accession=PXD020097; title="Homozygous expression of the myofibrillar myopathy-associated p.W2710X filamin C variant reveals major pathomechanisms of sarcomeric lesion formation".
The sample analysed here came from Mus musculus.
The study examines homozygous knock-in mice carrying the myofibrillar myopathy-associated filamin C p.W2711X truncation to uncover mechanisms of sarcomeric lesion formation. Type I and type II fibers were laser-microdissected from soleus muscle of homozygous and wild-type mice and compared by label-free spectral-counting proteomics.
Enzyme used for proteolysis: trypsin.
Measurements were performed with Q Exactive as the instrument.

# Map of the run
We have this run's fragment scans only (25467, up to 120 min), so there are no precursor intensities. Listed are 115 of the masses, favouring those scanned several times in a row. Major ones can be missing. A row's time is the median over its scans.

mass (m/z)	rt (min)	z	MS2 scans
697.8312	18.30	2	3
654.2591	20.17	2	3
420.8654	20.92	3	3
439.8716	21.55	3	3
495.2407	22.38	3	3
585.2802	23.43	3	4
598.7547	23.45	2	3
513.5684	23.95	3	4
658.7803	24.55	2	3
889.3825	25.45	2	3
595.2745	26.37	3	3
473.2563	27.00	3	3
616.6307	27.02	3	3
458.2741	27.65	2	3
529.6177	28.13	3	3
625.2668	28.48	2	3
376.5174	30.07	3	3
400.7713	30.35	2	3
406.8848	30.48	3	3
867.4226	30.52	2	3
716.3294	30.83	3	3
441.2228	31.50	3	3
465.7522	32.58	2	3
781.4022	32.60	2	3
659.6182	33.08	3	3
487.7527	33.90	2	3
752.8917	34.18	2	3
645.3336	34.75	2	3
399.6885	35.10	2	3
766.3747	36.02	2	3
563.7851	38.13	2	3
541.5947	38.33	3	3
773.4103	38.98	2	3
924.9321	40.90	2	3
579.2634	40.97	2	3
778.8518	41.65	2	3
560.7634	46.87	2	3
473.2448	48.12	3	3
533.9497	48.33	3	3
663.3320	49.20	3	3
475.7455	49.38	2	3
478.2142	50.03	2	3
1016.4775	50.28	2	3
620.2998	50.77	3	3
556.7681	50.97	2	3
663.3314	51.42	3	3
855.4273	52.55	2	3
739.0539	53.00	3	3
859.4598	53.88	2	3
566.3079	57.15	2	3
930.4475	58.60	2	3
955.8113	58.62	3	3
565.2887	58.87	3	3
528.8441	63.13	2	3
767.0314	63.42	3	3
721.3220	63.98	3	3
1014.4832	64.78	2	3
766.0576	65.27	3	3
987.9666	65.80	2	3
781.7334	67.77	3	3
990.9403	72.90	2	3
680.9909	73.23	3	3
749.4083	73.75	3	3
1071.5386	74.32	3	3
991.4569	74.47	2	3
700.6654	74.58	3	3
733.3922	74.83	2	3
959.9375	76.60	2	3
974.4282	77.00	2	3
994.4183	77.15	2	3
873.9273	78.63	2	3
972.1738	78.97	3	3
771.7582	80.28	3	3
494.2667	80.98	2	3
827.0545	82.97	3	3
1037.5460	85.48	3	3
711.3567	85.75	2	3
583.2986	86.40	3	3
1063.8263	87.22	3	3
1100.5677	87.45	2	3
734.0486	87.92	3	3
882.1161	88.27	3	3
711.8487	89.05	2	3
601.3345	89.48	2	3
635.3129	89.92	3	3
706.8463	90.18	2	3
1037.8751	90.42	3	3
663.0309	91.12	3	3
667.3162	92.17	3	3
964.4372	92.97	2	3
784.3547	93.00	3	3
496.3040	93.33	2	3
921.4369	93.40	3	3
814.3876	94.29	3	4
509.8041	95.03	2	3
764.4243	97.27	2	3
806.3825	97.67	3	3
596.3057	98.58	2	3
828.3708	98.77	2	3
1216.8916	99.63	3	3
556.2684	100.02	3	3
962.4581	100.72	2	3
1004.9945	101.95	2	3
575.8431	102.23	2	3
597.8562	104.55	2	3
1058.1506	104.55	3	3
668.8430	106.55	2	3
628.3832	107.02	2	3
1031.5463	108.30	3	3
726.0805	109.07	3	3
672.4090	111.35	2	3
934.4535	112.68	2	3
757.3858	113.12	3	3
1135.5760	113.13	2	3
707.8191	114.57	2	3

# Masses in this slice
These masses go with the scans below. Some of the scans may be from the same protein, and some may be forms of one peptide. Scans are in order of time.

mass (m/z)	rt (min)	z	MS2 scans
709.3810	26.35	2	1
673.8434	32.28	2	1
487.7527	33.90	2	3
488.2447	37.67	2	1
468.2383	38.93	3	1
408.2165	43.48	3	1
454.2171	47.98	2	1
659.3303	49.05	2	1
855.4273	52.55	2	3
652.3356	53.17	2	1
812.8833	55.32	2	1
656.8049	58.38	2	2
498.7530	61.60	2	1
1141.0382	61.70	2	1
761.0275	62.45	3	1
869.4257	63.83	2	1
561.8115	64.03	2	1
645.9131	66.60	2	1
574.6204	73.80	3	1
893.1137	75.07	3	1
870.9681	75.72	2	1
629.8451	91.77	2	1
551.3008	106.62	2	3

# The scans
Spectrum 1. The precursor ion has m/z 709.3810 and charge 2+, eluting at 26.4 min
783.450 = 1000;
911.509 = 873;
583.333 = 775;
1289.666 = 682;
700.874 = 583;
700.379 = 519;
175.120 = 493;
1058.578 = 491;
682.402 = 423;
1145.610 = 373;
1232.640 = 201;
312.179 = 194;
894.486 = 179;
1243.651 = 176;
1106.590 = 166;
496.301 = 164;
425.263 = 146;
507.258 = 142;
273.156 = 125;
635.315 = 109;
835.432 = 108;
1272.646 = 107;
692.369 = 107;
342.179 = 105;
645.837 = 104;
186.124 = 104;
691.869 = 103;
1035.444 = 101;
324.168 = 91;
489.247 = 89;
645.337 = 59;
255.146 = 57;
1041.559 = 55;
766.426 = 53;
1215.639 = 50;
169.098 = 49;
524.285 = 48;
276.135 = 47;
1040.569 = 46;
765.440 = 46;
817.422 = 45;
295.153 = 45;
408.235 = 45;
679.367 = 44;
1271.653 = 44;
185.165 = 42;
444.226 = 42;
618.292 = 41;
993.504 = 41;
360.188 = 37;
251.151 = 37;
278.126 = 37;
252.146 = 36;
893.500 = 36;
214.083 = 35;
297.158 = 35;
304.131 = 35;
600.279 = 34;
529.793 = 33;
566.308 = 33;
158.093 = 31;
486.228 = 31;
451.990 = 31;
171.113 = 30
Peak identities: y1-NH3+ at 158.093, b2-NH3+ at 169.098, y1+ at 175.120, b2+ at 186.124, LH internal at 251.151, b3-H2O+ at 255.146, b3+ at 273.156, FQ internal at 276.135, y2-NH3+ at 295.153, y2+ at 312.179, b4-H2O+ at 342.179, b4+ at 360.188, y3-NH3+ at 408.235, y3+ at 425.263, b5-H2O+ at 489.247, y4+ at 496.301, b5+ at 507.258, y9++ at 529.793, y5-NH3+ at 566.308, y5+ at 583.333, b6-NH3+ at 618.292, b6+ at 635.315, y12++ at 645.337, y6+ at 682.402, precursor-H2O++ at 700.379, precursor-NH3++ at 700.874, y7-H2O+ at 765.440, y7-NH3+ at 766.426, y7+ at 783.450, b8-H2O+ at 817.422, b8+ at 835.432, y8-H2O+ at 893.500, y8-NH3+ at 894.486, y8+ at 911.509, b10+ at 993.504, y9-H2O+ at 1040.569, y9-NH3+ at 1041.559, y9+ at 1058.578, b11+ at 1106.590, y10+ at 1145.610, y11+ at 1232.640, b12+ at 1243.651, y12-H2O+ at 1271.653, y12-NH3+ at 1272.646, y12+ at 1289.666
Call: KGSSFQTVSALHR
Estimated confidence: 99%
Protein: Myosin-7 (Myh7, Q91Z83) (or a close relative)

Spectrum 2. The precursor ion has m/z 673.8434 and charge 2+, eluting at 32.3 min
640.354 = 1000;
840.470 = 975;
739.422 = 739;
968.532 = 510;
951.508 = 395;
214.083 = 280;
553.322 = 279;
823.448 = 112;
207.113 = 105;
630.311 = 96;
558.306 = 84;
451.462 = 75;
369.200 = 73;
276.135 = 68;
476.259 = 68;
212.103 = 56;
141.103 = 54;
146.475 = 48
Peak identities: b3-H2O+ at 214.083, FQ internal at 276.135, y2+ at 369.200, y8-NH3++ at 476.259, y4+ at 553.322, y9++ at 558.306, y5+ at 640.354, y6+ at 739.422, y7-NH3+ at 823.448, y7+ at 840.470, y8-NH3+ at 951.508, y8+ at 968.532
Call: GSSFQTVSALH(+57.02)R
Estimated confidence: 75%
Protein: Myosin-7 (Myh7, Q91Z83) (or a close relative), if the peptide is right

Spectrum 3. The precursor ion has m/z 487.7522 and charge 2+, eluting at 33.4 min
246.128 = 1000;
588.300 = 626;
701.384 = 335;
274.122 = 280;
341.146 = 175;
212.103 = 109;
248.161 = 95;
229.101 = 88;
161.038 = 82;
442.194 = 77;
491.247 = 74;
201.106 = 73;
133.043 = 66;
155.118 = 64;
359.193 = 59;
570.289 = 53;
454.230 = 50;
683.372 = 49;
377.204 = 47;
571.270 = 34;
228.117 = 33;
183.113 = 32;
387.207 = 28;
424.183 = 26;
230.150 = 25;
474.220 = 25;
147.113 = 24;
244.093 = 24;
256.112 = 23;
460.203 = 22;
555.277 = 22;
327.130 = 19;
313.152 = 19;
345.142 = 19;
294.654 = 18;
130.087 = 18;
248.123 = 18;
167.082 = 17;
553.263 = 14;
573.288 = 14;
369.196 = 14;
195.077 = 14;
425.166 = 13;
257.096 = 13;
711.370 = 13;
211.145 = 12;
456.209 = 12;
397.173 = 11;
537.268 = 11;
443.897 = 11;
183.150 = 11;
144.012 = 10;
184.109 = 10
Peak identities: y1-NH3+ at 130.087, a1+ at 133.043, y1+ at 147.113, IP-CO internal at 183.150, PN-CO internal at 184.109, IP internal at 211.145, PN internal at 212.103, y2-H2O+ at 230.150, NE internal at 244.093, y4++ at 246.128, y2+ at 248.161, b2-H2O+ at 256.112, b2+ at 274.122, y5++ at 294.654, NET-H2O internal at 327.130, PNE internal at 341.146, NET internal at 345.142, y3-H2O+ at 359.193, b3-H2O+ at 369.196, y3+ at 377.204, b3+ at 387.207, PNET internal at 442.194, IPNE internal at 454.230, y4-NH3+ at 474.220, y4+ at 491.247, y5-H2O+ at 570.289, y5-NH3+ at 571.270, y5+ at 588.300, y6-H2O+ at 683.372, y6+ at 701.384
Call: C(+57.02)IIPNETK
Estimated confidence: 50%
Runners-up: C(+57.02)LIPNETK (prob. 50%)
The I/L forms fit the peaks equally well.
Protein: Myosin-7 (Myh7, Q91Z83) (or a close relative)

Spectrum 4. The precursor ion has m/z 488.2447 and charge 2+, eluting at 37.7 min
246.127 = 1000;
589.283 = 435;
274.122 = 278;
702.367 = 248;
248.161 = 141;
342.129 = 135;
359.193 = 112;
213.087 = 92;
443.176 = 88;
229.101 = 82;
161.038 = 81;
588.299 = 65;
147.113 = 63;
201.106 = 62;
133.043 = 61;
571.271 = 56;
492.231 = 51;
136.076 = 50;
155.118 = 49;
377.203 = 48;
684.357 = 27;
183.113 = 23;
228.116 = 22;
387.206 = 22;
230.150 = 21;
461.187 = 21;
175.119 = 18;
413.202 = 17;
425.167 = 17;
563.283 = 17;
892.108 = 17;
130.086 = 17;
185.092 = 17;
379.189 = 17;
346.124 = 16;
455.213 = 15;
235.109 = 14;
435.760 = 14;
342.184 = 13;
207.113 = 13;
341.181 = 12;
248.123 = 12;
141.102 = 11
Peak identities: y1-NH3+ at 130.086, a1+ at 133.043, y1+ at 147.113, PN(+0.98)-CO internal at 185.092, PN(+0.98) internal at 213.087, y2-H2O+ at 230.150, a2+ at 246.127, y2+ at 248.161, b2+ at 274.122, PN(+0.98)E internal at 342.129, N(+0.98)ET internal at 346.124, y3-H2O+ at 359.193, y3+ at 377.203, b3+ at 387.206, PN(+0.98)ET internal at 443.176, IPN(+0.98)E internal at 455.213, y4+ at 492.231, y5-H2O+ at 571.271, y5+ at 589.283, y6-H2O+ at 684.357, y6+ at 702.367
Call: C(+57.02)IIPN(+0.98)ETK
Estimated confidence: 50%
Runners-up: C(+57.02)LIPN(+0.98)ETK (prob. 50%)
The I/L forms fit the peaks equally well.
Protein: Myosin-7 (Myh7, Q91Z83) (or a close relative)

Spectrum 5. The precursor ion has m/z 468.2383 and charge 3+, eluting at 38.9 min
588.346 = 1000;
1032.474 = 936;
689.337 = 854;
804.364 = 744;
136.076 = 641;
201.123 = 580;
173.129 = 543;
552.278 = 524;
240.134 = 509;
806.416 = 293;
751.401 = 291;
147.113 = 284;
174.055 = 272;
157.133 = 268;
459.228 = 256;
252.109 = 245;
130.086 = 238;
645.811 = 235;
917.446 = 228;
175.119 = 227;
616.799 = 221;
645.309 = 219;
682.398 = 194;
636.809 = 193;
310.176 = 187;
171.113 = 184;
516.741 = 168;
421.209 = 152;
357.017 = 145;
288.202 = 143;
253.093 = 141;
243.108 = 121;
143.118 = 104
Peak identities: y1-NH3+ at 130.086, Y immonium at 136.076, a2+ at 143.118, y1+ at 147.113, b2+ at 171.113, SL-CO internal at 173.129, SL internal at 201.123, b3-H2O+ at 240.134, NQ internal at 243.108, HN internal at 252.109, DH internal at 253.093, y2+ at 310.176, y3-NH3+ at 421.209, y7++ at 459.228, y8++ at 516.741, y4+ at 552.278, y10++ at 616.799, y11++ at 645.309, y11++ iso1 at 645.811, y5+ at 689.337, y6+ at 804.364, y7+ at 917.446, y8+ at 1032.474
Call: LGSLDIDHNQYK
Estimated confidence: 99%
Protein: Myosin-7 (Myh7, Q91Z83) (or a close relative)

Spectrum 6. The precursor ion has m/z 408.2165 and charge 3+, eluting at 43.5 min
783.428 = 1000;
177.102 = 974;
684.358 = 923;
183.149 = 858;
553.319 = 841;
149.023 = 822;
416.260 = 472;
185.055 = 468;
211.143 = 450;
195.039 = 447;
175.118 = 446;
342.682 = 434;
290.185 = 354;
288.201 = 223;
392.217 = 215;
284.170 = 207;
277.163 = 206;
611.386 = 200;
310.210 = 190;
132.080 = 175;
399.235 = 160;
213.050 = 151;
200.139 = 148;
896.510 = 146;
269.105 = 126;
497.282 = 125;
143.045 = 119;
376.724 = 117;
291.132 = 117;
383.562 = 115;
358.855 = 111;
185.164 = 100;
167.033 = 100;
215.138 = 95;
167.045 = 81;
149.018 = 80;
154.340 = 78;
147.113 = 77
Peak identities: y1+ at 175.118, PL-CO internal at 183.149, PL internal at 211.143, b2-NH3+ at 213.050, MH internal at 269.105, y4++ at 277.163, y2+ at 288.201, PLV internal at 310.210, y5++ at 342.682, y6++ at 392.217, y3-NH3+ at 399.235, y3+ at 416.260, y8++ at 497.282, y4+ at 553.319, y5+ at 684.358, y6+ at 783.428, y7+ at 896.510
Call: DNPLVMHQLR
Estimated confidence: 99%
Protein: Myosin-7 (Myh7, Q91Z83) (or a close relative)

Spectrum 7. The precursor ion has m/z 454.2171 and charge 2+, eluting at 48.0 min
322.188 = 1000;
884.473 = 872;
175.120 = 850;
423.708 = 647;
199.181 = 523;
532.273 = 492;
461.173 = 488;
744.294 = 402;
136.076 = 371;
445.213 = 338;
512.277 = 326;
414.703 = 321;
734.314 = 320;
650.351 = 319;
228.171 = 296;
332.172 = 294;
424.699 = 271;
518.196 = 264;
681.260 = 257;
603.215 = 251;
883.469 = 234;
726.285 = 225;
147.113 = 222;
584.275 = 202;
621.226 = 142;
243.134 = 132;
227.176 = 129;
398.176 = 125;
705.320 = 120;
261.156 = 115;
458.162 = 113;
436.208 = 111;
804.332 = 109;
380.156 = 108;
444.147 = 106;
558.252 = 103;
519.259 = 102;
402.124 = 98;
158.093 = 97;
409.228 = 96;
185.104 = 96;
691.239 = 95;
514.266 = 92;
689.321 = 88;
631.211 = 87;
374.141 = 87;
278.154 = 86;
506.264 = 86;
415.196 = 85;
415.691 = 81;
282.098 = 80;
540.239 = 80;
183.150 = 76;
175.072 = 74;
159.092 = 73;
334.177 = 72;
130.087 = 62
Peak identities: Y immonium at 136.076, y1-NH3+ at 158.093, y1+ at 175.120, a2+ at 199.181, b2+ at 227.176, y2+ at 322.188, LYG internal at 334.177, y3-NH3+ at 444.147, precursor-H2O++ at 445.213, y3+ at 461.173, y4+ at 518.196, y5+ at 681.260
Call: ILYGDFR plus an aluminium ion in place of three protons (+23.958 Da), site not determined
Estimated confidence: 90%
Protein: Myosin-7 (Myh7, Q91Z83) (or a close relative)

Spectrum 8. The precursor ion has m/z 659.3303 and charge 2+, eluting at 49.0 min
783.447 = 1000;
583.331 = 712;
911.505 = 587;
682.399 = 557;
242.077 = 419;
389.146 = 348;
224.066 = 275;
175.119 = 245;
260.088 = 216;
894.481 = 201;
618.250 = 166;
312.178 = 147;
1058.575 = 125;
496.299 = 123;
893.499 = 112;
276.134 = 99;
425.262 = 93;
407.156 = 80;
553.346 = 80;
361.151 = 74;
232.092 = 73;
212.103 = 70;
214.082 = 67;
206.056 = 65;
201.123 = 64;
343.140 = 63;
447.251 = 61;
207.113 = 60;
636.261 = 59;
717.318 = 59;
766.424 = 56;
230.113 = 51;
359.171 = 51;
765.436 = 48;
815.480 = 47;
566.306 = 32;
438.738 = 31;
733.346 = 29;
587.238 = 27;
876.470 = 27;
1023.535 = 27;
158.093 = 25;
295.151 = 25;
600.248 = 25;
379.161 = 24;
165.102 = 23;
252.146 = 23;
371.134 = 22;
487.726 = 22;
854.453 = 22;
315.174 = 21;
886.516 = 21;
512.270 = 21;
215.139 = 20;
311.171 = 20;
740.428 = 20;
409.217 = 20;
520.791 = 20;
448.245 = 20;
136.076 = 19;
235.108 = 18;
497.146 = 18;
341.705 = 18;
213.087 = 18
Against scan 1, this peptide measures about 100.10 Da lighter. Recurring here: that scan's y2+, y3+, y4+, y5+, y6+, y7+, y8+ and y9+. Shifted by that mass: scan 1's b4+ to 260.088 (b3+ here), b5+ to 407.156 (b4+ here).
Peak identities: y1-NH3+ at 158.093, y1+ at 175.119, TV internal at 201.123, SF-CO internal at 207.113, QT-H2O internal at 212.103, QT internal at 230.113, a3+ at 232.092, SF internal at 235.108, b3-H2O+ at 242.077, b3+ at 260.088, FQ internal at 276.134, y2-NH3+ at 295.151, y2+ at 312.178, y6++ at 341.705, a4+ at 379.161, b4-H2O+ at 389.146, b4+ at 407.156, SALH internal at 409.217, y3+ at 425.262, y8-H2O++ at 447.251, y4+ at 496.299, y9-H2O++ at 520.791, y5-NH3+ at 566.306, y5+ at 583.331, b6-H2O+ at 618.250, b6+ at 636.261, y6+ at 682.399, b7-H2O+ at 717.318, y7-H2O+ at 765.436, y7-NH3+ at 766.424, y7+ at 783.447, y8-H2O+ at 893.499, y8-NH3+ at 894.481, y8+ at 911.505, y9+ at 1058.575
Call: (+27.99)-GSSFQTVSALHR
Estimated confidence: 85%
Protein: Myosin-7 (Myh7, Q91Z83) (or a close relative)

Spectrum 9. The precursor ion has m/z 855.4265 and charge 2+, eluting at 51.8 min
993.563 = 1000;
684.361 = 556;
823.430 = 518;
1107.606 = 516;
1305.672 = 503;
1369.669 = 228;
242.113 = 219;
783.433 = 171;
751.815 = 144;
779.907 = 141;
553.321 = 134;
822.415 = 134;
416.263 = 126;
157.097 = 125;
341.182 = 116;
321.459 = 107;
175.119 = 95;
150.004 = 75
Against scan 6, this peptide measures about 487.21 Da heavier. The peaks in common include scan 6's y1+, y3+, y4+, y5+ and y6+.
Peak identities: a2+ at 157.097, y1+ at 175.119, b3+ at 242.113, b4+ at 341.182, y3+ at 416.263, y4+ at 553.321, y5+ at 684.361, y6+ at 783.433, precursor-CH4SO++ at 823.430, y8+ at 993.563, y9+ at 1107.606, y11-CH4SO+ at 1305.672, y11+ at 1369.669
Call: SPGVM(+15.99)DNPLVMHQLR
Estimated confidence: 99%
Protein: Myosin-7 (Myh7, Q91Z83)

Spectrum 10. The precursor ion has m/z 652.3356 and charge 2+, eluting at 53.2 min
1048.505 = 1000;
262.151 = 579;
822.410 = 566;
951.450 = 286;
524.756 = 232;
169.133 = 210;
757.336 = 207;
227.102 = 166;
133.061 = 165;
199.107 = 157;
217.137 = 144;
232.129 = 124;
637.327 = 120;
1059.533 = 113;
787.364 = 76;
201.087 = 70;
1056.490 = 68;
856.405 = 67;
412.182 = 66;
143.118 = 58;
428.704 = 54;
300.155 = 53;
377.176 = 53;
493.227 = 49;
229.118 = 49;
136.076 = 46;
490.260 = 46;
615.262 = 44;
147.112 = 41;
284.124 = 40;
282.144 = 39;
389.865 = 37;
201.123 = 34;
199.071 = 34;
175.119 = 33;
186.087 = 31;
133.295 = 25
Peak identities: y1+ at 175.119, GQ internal at 186.087, PE-CO internal at 199.107, ID-CO internal at 201.123, PE internal at 227.102, ID internal at 229.118, y2+ at 262.151, PEG internal at 284.124, y3+ at 377.176, PEGQ internal at 412.182, y4+ at 490.260, y9++ at 524.756, y5+ at 637.327, y7+ at 822.410, y8+ at 951.450, y9+ at 1048.505
Call: AAIPEGQFIDSR
Estimated confidence: 99%
Protein: Myosin-7 (Myh7, Q91Z83) (or a close relative)

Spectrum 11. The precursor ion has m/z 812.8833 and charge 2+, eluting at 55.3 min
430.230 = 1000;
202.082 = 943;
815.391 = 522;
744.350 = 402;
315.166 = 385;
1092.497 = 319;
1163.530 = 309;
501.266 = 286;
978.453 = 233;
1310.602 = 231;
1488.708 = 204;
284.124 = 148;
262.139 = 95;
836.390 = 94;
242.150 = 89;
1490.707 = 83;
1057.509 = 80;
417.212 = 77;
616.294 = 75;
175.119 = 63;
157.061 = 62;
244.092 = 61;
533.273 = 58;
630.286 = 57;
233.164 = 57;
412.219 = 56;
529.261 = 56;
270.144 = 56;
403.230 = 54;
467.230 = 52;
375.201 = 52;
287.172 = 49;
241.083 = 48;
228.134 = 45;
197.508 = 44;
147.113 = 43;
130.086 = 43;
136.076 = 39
Peak identities: y1-NH3+ at 130.086, Y immonium at 136.076, y1+ at 147.113, b2+ at 202.082, NL internal at 228.134, GAD internal at 244.092, y2+ at 262.139, DAP internal at 284.124, a3+ at 287.172, b3+ at 315.166, NLF internal at 375.201, y4-H2O+ at 412.219, y4+ at 430.230, y5+ at 501.266, b5+ at 533.273, y6+ at 616.294, b6-NH3+ at 630.286, y8+ at 744.350, y9+ at 815.391, y10+ at 978.453, y11+ at 1092.497, y12+ at 1163.530, y13+ at 1310.602
Call: SNLFANYAGADAPADK
Estimated confidence: 99%
Protein: Myosin-7 (Myh7, Q91Z83)

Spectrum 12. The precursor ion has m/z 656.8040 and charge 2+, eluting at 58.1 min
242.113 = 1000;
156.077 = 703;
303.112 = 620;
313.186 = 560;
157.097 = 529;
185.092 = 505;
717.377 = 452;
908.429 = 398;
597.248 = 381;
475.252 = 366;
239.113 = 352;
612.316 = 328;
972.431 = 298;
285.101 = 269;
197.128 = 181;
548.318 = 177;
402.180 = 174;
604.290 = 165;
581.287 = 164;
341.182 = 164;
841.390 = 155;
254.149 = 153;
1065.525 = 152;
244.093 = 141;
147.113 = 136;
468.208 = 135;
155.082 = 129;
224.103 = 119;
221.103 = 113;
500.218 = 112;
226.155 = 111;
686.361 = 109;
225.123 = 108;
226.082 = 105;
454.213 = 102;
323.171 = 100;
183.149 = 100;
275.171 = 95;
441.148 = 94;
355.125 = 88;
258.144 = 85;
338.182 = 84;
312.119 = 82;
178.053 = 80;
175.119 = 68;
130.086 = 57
Relative to scan 9, this peptide measures about 397.25 Da lighter. The peaks in common include scan 9's b3+ and b4+. Shifted by that mass: that scan's y4+ to 156.077 (y1+ here), y11+ to 972.431 (y8+ here).
Peak identities: PG internal at 155.082, y1+ at 156.077, a2+ at 157.097, b2+ at 185.092, b3-H2O+ at 224.103, y2-CH4SO+ at 239.113, b3+ at 242.113, PGV internal at 254.149, y2-H2O+ at 285.101, y2+ at 303.112, a4+ at 313.186, b4-H2O+ at 323.171, y3-CH4SO+ at 338.182, b4+ at 341.182, y3+ at 402.180, b5-H2O+ at 454.213, PGVMD internal at 500.218, y5-CH4SO+ at 548.318, y5+ at 612.316, y7+ at 841.390, y8-CH4SO+ at 908.429, y8+ at 972.431
Call: SPGVMDNPLVM(+15.99)H
Estimated confidence: 99%
Protein: Myosin-7 (Myh7, Q91Z83)

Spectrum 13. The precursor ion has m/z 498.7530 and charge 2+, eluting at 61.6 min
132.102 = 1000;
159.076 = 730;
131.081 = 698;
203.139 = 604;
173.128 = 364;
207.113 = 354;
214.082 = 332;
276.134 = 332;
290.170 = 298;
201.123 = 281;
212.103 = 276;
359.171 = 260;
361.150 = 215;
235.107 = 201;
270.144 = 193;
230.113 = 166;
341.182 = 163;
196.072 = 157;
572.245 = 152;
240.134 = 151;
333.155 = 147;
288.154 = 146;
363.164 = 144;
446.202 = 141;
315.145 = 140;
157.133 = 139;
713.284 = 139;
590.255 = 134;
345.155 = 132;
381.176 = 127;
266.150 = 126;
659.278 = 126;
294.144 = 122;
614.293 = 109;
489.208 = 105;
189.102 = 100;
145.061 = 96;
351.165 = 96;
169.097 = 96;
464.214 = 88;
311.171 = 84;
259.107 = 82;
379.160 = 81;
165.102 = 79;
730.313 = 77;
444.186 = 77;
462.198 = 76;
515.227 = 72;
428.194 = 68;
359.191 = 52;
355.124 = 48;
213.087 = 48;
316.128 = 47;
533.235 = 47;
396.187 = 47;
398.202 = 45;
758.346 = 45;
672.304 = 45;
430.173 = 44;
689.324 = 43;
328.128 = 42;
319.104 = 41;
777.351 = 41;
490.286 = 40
Peak identities: y1+ at 132.102, b2+ at 145.061, y2+ at 203.139, b3-H2O+ at 214.082, TVS-H2O internal at 270.144, TVS internal at 288.154, y3+ at 290.170, SFQ-H2O internal at 345.155, a4+ at 351.165, TVSA internal at 359.191, b4-H2O+ at 361.150, SFQ internal at 363.164, b4+ at 379.160, SFQT internal at 464.214, b5-H2O+ at 489.208, y5+ at 490.286, b6-H2O+ at 590.255, b7-H2O+ at 689.324
Call: GSSFQTVSAL
Estimated confidence: 99%
Protein: Myosin-7 (Myh7, Q91Z83) (or a close relative)

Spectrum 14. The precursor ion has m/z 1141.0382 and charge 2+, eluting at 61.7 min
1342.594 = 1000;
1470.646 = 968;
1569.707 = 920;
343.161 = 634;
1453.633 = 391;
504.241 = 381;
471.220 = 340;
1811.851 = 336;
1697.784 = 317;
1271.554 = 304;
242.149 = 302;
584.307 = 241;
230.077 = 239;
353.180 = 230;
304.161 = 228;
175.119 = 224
Peak identities: y1+ at 175.119, b2+ at 230.077, LQ internal at 242.149, y2+ at 304.161, b3+ at 343.161, LAD(-18.01)A internal at 353.180, b4+ at 471.220, y4+ at 504.241, b5+ at 584.307, y11+ at 1271.554, y12+ at 1342.594, y13-NH3+ at 1453.633, y13+ at 1470.646, y14+ at 1569.707, y15+ at 1697.784
Call: NDLQLQVQAEQDNLAD(-18.01)AEER
Estimated confidence: 40%
Runners-up: NDLQLQVQAEQD(-18.01)NLADAEER (prob. 35%); NDLQLQVQAE(-18.01)QDNLADAEER (prob. 10%)
The doubt is over which residue is modified.
Protein: Myosin-7 (Myh7, Q91Z83)

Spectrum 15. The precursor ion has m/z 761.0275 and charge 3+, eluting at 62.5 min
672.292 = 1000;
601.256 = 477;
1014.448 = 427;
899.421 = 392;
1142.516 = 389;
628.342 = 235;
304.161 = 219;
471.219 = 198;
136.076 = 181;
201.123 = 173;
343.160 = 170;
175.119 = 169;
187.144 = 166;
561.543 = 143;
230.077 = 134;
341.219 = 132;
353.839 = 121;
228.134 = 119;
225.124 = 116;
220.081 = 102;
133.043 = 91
Peak identities: y1+ at 175.119, QV internal at 228.134, b2+ at 230.077, y2+ at 304.161, LQV internal at 341.219, b3+ at 343.160, b4+ at 471.219, y5+ at 601.256, y6+ at 672.292, y8+ at 899.421, y9+ at 1014.448, y10+ at 1142.516
Call: NDLQLQVQAEQDNLAD(-18.01)AEER
Estimated confidence: 65%
Runners-up: NDLQLQVQAEQDNLADAE(-18.01)ER (prob. 20%)
The doubt is over which residue is modified.
Protein: Myosin-7 (Myh7, Q91Z83)

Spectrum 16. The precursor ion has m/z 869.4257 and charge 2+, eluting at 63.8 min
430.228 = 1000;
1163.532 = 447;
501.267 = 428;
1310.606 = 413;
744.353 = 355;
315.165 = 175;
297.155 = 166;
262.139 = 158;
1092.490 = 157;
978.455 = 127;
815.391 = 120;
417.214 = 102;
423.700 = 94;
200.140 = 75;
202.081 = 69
Compared with scan 11, this peptide measures about 113.08 Da heavier. The peaks in common include scan 11's y4+, y5+, y8+, y9+, y10+, y11+, y12+ and y13+. Moved by the same mass: scan 11's b2+ to 315.165 (b3+ here).
Peak identities: SN internal at 202.081, y2+ at 262.139, b3-H2O+ at 297.155, b3+ at 315.165, y4+ at 430.228, y5+ at 501.267, y8+ at 744.353, y9+ at 815.391, y10+ at 978.455, y11+ at 1092.490, y12+ at 1163.532, y13+ at 1310.606
Call: LSNLFANYAGADAPADK
Estimated confidence: 99%
Protein: Myosin-7 (Myh7, Q91Z83)

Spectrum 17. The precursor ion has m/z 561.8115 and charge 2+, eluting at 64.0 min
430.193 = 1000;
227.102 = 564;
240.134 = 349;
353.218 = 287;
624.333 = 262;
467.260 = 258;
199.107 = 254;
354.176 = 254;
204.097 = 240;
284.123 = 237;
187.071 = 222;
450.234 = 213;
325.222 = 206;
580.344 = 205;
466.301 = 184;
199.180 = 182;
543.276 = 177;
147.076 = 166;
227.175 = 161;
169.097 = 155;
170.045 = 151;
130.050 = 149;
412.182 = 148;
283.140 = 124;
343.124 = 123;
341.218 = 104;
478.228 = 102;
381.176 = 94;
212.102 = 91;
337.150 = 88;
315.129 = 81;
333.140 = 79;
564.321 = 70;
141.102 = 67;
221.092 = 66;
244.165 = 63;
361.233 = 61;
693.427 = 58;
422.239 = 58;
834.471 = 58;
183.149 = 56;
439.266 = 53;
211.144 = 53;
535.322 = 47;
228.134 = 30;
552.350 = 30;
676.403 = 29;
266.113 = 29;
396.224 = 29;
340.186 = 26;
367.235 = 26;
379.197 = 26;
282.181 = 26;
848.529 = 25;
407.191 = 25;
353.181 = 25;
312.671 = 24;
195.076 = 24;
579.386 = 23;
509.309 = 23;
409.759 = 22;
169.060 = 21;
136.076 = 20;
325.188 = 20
Peak identities: y1-NH3+ at 130.050, y1+ at 147.076, y2-NH3+ at 187.071, a2+ at 199.180, y2+ at 204.097, b2+ at 227.175, PAA internal at 240.134, PEG-H2O internal at 266.113, AIP internal at 282.181, NPA internal at 283.140, PEG internal at 284.123, y3-H2O+ at 315.129, LNP internal at 325.188, y3+ at 333.140, IPE internal at 340.186, b3+ at 341.218, PAAI internal at 353.218, NPAA internal at 354.176, LNPA internal at 396.224, y4-H2O+ at 412.182, y4+ at 430.193, b5+ at 509.309, y5+ at 543.276, a6+ at 552.350, b6+ at 580.344, b7-NH3+ at 676.403, b7+ at 693.427
Call: ILNPAAIPEGQ
Estimated confidence: 99%
Protein: Myosin-7 (Myh7, Q91Z83) (or a close relative)

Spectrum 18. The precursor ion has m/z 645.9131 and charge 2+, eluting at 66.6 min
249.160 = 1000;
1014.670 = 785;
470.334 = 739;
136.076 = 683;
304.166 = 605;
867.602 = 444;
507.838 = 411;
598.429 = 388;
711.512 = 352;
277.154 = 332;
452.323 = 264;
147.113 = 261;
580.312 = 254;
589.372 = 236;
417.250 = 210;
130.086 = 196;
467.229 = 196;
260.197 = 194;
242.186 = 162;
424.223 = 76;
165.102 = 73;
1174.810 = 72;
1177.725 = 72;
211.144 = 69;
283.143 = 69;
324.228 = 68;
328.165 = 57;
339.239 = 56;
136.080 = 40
Peak identities: y1-NH3+ at 130.086, Y immonium at 136.076, y1+ at 147.113, PL internal at 211.144, y2-H2O+ at 242.186, a2+ at 249.160, y2+ at 260.197, b2+ at 277.154, FK(+27.99) internal at 304.166, PLL internal at 324.228, IKP internal at 339.239, FK(+27.99)I internal at 417.250, b3+ at 424.223, y4-H2O+ at 452.323, YFK(+27.99) internal at 467.229, y4+ at 470.334, y8++ at 507.838, b4+ at 580.312, y9++ at 589.372, y5+ at 598.429, y6+ at 711.512, y7+ at 867.602, y8+ at 1014.670, y9+ at 1177.725
Call: LYFK(+27.99)IKPLLK
Estimated confidence: 90%
Protein: Myosin-7 (Myh7, Q91Z83) (or a close relative)

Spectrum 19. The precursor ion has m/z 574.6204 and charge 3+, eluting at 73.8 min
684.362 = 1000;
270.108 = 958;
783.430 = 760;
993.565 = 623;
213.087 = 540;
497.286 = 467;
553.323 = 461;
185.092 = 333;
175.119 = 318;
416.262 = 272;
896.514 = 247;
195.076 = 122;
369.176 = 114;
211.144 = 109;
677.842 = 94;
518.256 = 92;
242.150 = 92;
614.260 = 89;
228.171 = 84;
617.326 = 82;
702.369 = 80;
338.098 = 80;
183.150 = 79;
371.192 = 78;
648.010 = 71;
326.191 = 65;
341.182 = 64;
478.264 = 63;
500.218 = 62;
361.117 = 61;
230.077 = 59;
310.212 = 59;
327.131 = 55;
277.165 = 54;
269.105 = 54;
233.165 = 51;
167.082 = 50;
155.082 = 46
Compared with scan 9, the neutral mass is about 12.00 Da heavier. Shared peaks include that scan's y1+, y3+, y4+, y5+, y6+ and y8+.
Peak identities: PG internal at 155.082, y1+ at 175.119, PL-CO internal at 183.150, a2+ at 185.092, b2-H2O+ at 195.076, PL internal at 211.144, b2+ at 213.087, DN internal at 230.077, QL internal at 242.150, MH internal at 269.105, b3+ at 270.108, y4++ at 277.165, PLV internal at 310.212, DNP internal at 327.131, a4+ at 341.182, MDN internal at 361.117, b4+ at 369.176, y3+ at 416.262, y8++ at 497.286, b5+ at 500.218, y4+ at 553.323, PGVMDN internal at 614.260, y5+ at 684.362, y6+ at 783.430, y7+ at 896.514, y8+ at 993.565
Call: (+27.99)-SPGVMDNPLVMHQLR
Estimated confidence: 85%
Protein: Myosin-7 (Myh7, Q91Z83)

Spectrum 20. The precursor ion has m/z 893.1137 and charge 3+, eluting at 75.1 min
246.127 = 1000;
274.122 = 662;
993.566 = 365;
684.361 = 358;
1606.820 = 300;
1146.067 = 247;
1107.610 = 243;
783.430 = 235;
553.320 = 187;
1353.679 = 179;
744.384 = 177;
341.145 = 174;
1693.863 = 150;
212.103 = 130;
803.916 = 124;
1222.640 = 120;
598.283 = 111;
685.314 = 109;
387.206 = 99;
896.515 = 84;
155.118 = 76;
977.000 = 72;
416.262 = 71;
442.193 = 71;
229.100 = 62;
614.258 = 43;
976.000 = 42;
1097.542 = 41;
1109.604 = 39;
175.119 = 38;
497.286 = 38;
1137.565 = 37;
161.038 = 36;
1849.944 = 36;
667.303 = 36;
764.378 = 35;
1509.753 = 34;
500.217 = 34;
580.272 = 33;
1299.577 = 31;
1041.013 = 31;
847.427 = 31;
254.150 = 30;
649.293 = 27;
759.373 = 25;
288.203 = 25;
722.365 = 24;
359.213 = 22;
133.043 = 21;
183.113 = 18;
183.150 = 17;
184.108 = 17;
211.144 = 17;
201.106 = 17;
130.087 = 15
Compared with scan 19, this peptide measures about 955.48 Da heavier. Shared peaks include that scan's y1+, y3+, y4+, y5+, y6+, y7+, y8+ and y8++.
Peak identities: a1+ at 133.043, y1+ at 175.119, IP-CO internal at 183.150, PN-CO internal at 184.108, IP internal at 211.144, PN internal at 212.103, a2+ at 246.127, PGV internal at 254.150, b2+ at 274.122, y2+ at 288.203, PNE internal at 341.145, a3+ at 359.213, b3+ at 387.206, y3+ at 416.262, PNET internal at 442.193, y8++ at 497.286, PGVMD internal at 500.217, y4+ at 553.320, PNETK(+27.99) internal at 598.283, PGVMDN internal at 614.258, y5+ at 684.361, PNETK(+27.99)S internal at 685.314, y20+++ at 764.378, y6+ at 783.430, y14++ at 803.916, y15++ at 847.427, y7+ at 896.515, y17++ at 976.000, y8+ at 993.566, y19++ at 1097.542, y9+ at 1107.610, y20++ at 1146.067, y10+ at 1222.640, y11+ at 1353.679, y14+ at 1606.820, y15+ at 1693.863, y16+ at 1849.944
Call: C(+57.02)IIPNETK(+27.99)SPGVMDNPLVMHQLR
Estimated confidence: 90%
Protein: Myosin-7 (Myh7, Q91Z83)

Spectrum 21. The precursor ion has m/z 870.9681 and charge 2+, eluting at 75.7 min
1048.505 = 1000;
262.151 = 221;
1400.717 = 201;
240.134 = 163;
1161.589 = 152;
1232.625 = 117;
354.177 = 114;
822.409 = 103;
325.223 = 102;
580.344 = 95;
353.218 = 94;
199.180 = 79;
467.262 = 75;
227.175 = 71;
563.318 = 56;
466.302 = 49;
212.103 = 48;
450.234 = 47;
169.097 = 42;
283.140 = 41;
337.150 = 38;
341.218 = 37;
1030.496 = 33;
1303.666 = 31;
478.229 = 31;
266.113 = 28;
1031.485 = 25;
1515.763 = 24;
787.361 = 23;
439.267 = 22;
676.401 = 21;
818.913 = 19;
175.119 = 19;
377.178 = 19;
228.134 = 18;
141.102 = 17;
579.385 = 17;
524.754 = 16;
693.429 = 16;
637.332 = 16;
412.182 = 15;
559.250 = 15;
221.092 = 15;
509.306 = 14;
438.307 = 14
Compared with scan 10, this peptide measures about 437.27 Da heavier. The peaks in common include scan 10's y1+, y2+, y3+, y5+, y7+, y9+ and y9++.
Peak identities: PA-CO internal at 141.102, PA internal at 169.097, y1+ at 175.119, a2+ at 199.180, NP internal at 212.103, b2+ at 227.175, LN internal at 228.134, PAA internal at 240.134, y2+ at 262.151, NPA internal at 283.140, b3+ at 341.218, PAAI internal at 353.218, NPAA internal at 354.177, y3+ at 377.178, PEGQ internal at 412.182, b5+ at 509.306, y9++ at 524.754, PEGQF internal at 559.250, b6-NH3+ at 563.318, b6+ at 580.344, y5+ at 637.332, b7-NH3+ at 676.401, b7+ at 693.429, y7+ at 822.409, y9-H2O+ at 1030.496, y9-NH3+ at 1031.485, y9+ at 1048.505, y10+ at 1161.589, y11+ at 1232.625, y12+ at 1303.666, y13+ at 1400.717
Call: ILNPAAIPEGQFIDSR
Estimated confidence: 99%
Protein: Myosin-7 (Myh7, Q91Z83) (or a close relative)

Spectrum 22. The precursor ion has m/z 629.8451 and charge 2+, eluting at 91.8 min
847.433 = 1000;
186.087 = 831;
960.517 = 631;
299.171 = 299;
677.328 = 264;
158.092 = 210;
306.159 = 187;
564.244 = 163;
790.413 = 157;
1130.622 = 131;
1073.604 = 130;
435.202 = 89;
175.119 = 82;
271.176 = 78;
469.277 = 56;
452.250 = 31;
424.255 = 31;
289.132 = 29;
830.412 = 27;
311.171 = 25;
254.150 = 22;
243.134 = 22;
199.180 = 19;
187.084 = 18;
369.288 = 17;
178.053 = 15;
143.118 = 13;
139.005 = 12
Peak identities: a2+ at 158.092, y1+ at 175.119, b2+ at 186.087, LE internal at 243.134, a3+ at 271.176, y2-NH3+ at 289.132, b3+ at 299.171, y2+ at 306.159, y3+ at 435.202, b5+ at 469.277, y4+ at 564.244, y5+ at 677.328, y6+ at 790.413, y7-NH3+ at 830.412, y7+ at 847.433, y8+ at 960.517, y9+ at 1073.604, y10+ at 1130.622
Call: (+57.02)-AGLLGLLEEMR
Estimated confidence: 85%
Protein: Myosin-7 (Myh7, Q91Z83) (or a close relative)

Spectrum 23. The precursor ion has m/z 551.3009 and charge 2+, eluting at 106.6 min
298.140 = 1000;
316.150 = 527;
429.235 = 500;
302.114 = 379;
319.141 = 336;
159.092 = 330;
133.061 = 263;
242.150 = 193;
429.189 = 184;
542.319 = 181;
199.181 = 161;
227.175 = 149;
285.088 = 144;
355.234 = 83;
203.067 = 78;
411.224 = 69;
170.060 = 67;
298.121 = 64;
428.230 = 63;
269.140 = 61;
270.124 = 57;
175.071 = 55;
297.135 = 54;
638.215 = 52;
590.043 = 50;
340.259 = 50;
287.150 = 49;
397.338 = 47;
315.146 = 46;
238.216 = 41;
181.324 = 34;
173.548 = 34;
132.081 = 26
Peak identities: y1+ at 133.061, W immonium at 159.092, a2+ at 175.071, LL-CO internal at 199.181, b2+ at 203.067, LL internal at 227.175, IQ internal at 242.150, QW-CO internal at 287.150, b3-H2O+ at 298.140, y2-NH3+ at 302.114, QW internal at 315.146, b3+ at 316.150, y2+ at 319.141, LLI internal at 340.259, IIQ internal at 355.234, b4-H2O+ at 411.224, IQW internal at 428.230, y3-H2O+ at 429.189, b4+ at 429.235, b5+ at 542.319
Call: DSLLIIQWN
Estimated confidence: 99%
Protein: Myosin-7 (Myh7, Q91Z83)

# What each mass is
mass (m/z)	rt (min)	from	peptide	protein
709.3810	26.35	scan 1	KGSSFQTVSALHR	Myh7 (or a close relative)
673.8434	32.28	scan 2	GSSFQTVSALH(+57.02)R (uncertain)	Myh7 (or a close relative), if the peptide is right
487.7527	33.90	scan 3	C(+57.02)IIPNETK (I or L uncertain)	Myh7 (or a close relative)
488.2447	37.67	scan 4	C(+57.02)IIPN(+0.98)ETK (I or L uncertain)	Myh7 (or a close relative)
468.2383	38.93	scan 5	LGSLDIDHNQYK	Myh7 (or a close relative)
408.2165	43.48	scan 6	DNPLVMHQLR	Myh7 (or a close relative)
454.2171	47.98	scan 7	ILYGDFR + an aluminium ion in place of three protons (+23.958 Da) (site open)	Myh7 (or a close relative)
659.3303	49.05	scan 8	(+27.99)-GSSFQTVSALHR	Myh7 (or a close relative)
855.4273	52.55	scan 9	SPGVM(+15.99)DNPLVMHQLR	Myh7
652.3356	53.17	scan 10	AAIPEGQFIDSR	Myh7 (or a close relative)
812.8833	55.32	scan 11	SNLFANYAGADAPADK	Myh7
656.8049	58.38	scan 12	SPGVMDNPLVM(+15.99)H	Myh7
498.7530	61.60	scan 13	GSSFQTVSAL	Myh7 (or a close relative)
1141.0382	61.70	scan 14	NDLQLQVQAEQDNLAD(-18.01)AEER (site uncertain)	Myh7
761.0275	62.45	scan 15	NDLQLQVQAEQDNLAD(-18.01)AEER (site uncertain)	Myh7
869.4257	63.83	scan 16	LSNLFANYAGADAPADK	Myh7
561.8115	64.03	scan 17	ILNPAAIPEGQ	Myh7 (or a close relative)
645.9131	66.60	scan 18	LYFK(+27.99)IKPLLK	Myh7 (or a close relative)
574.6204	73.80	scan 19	(+27.99)-SPGVMDNPLVMHQLR	Myh7
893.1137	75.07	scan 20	C(+57.02)IIPNETK(+27.99)SPGVMDNPLVMHQLR	Myh7
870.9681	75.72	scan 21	ILNPAAIPEGQFIDSR	Myh7 (or a close relative)
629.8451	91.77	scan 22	(+57.02)-AGLLGLLEEMR	Myh7 (or a close relative)
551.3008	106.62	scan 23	DSLLIIQWN	Myh7

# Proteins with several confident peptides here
- Scans 1, 3, 4, 5, 6, 7, 8, 9, 10, 11, 12, 13, 14, 15, 16, 17, 18, 19, 20, 21, 22 and 23: 19 peptides of Myosin-7 (Myh7, Q91Z83). These scans cover residues 617-633, 640-652, 672-694, 713-719, 724-739, 746-757, 767-777, 809-817, 832-841 and 885-904 of its 1935 residues. 12 of the peptides could also come from a close relative. Scan 2 may belong here too.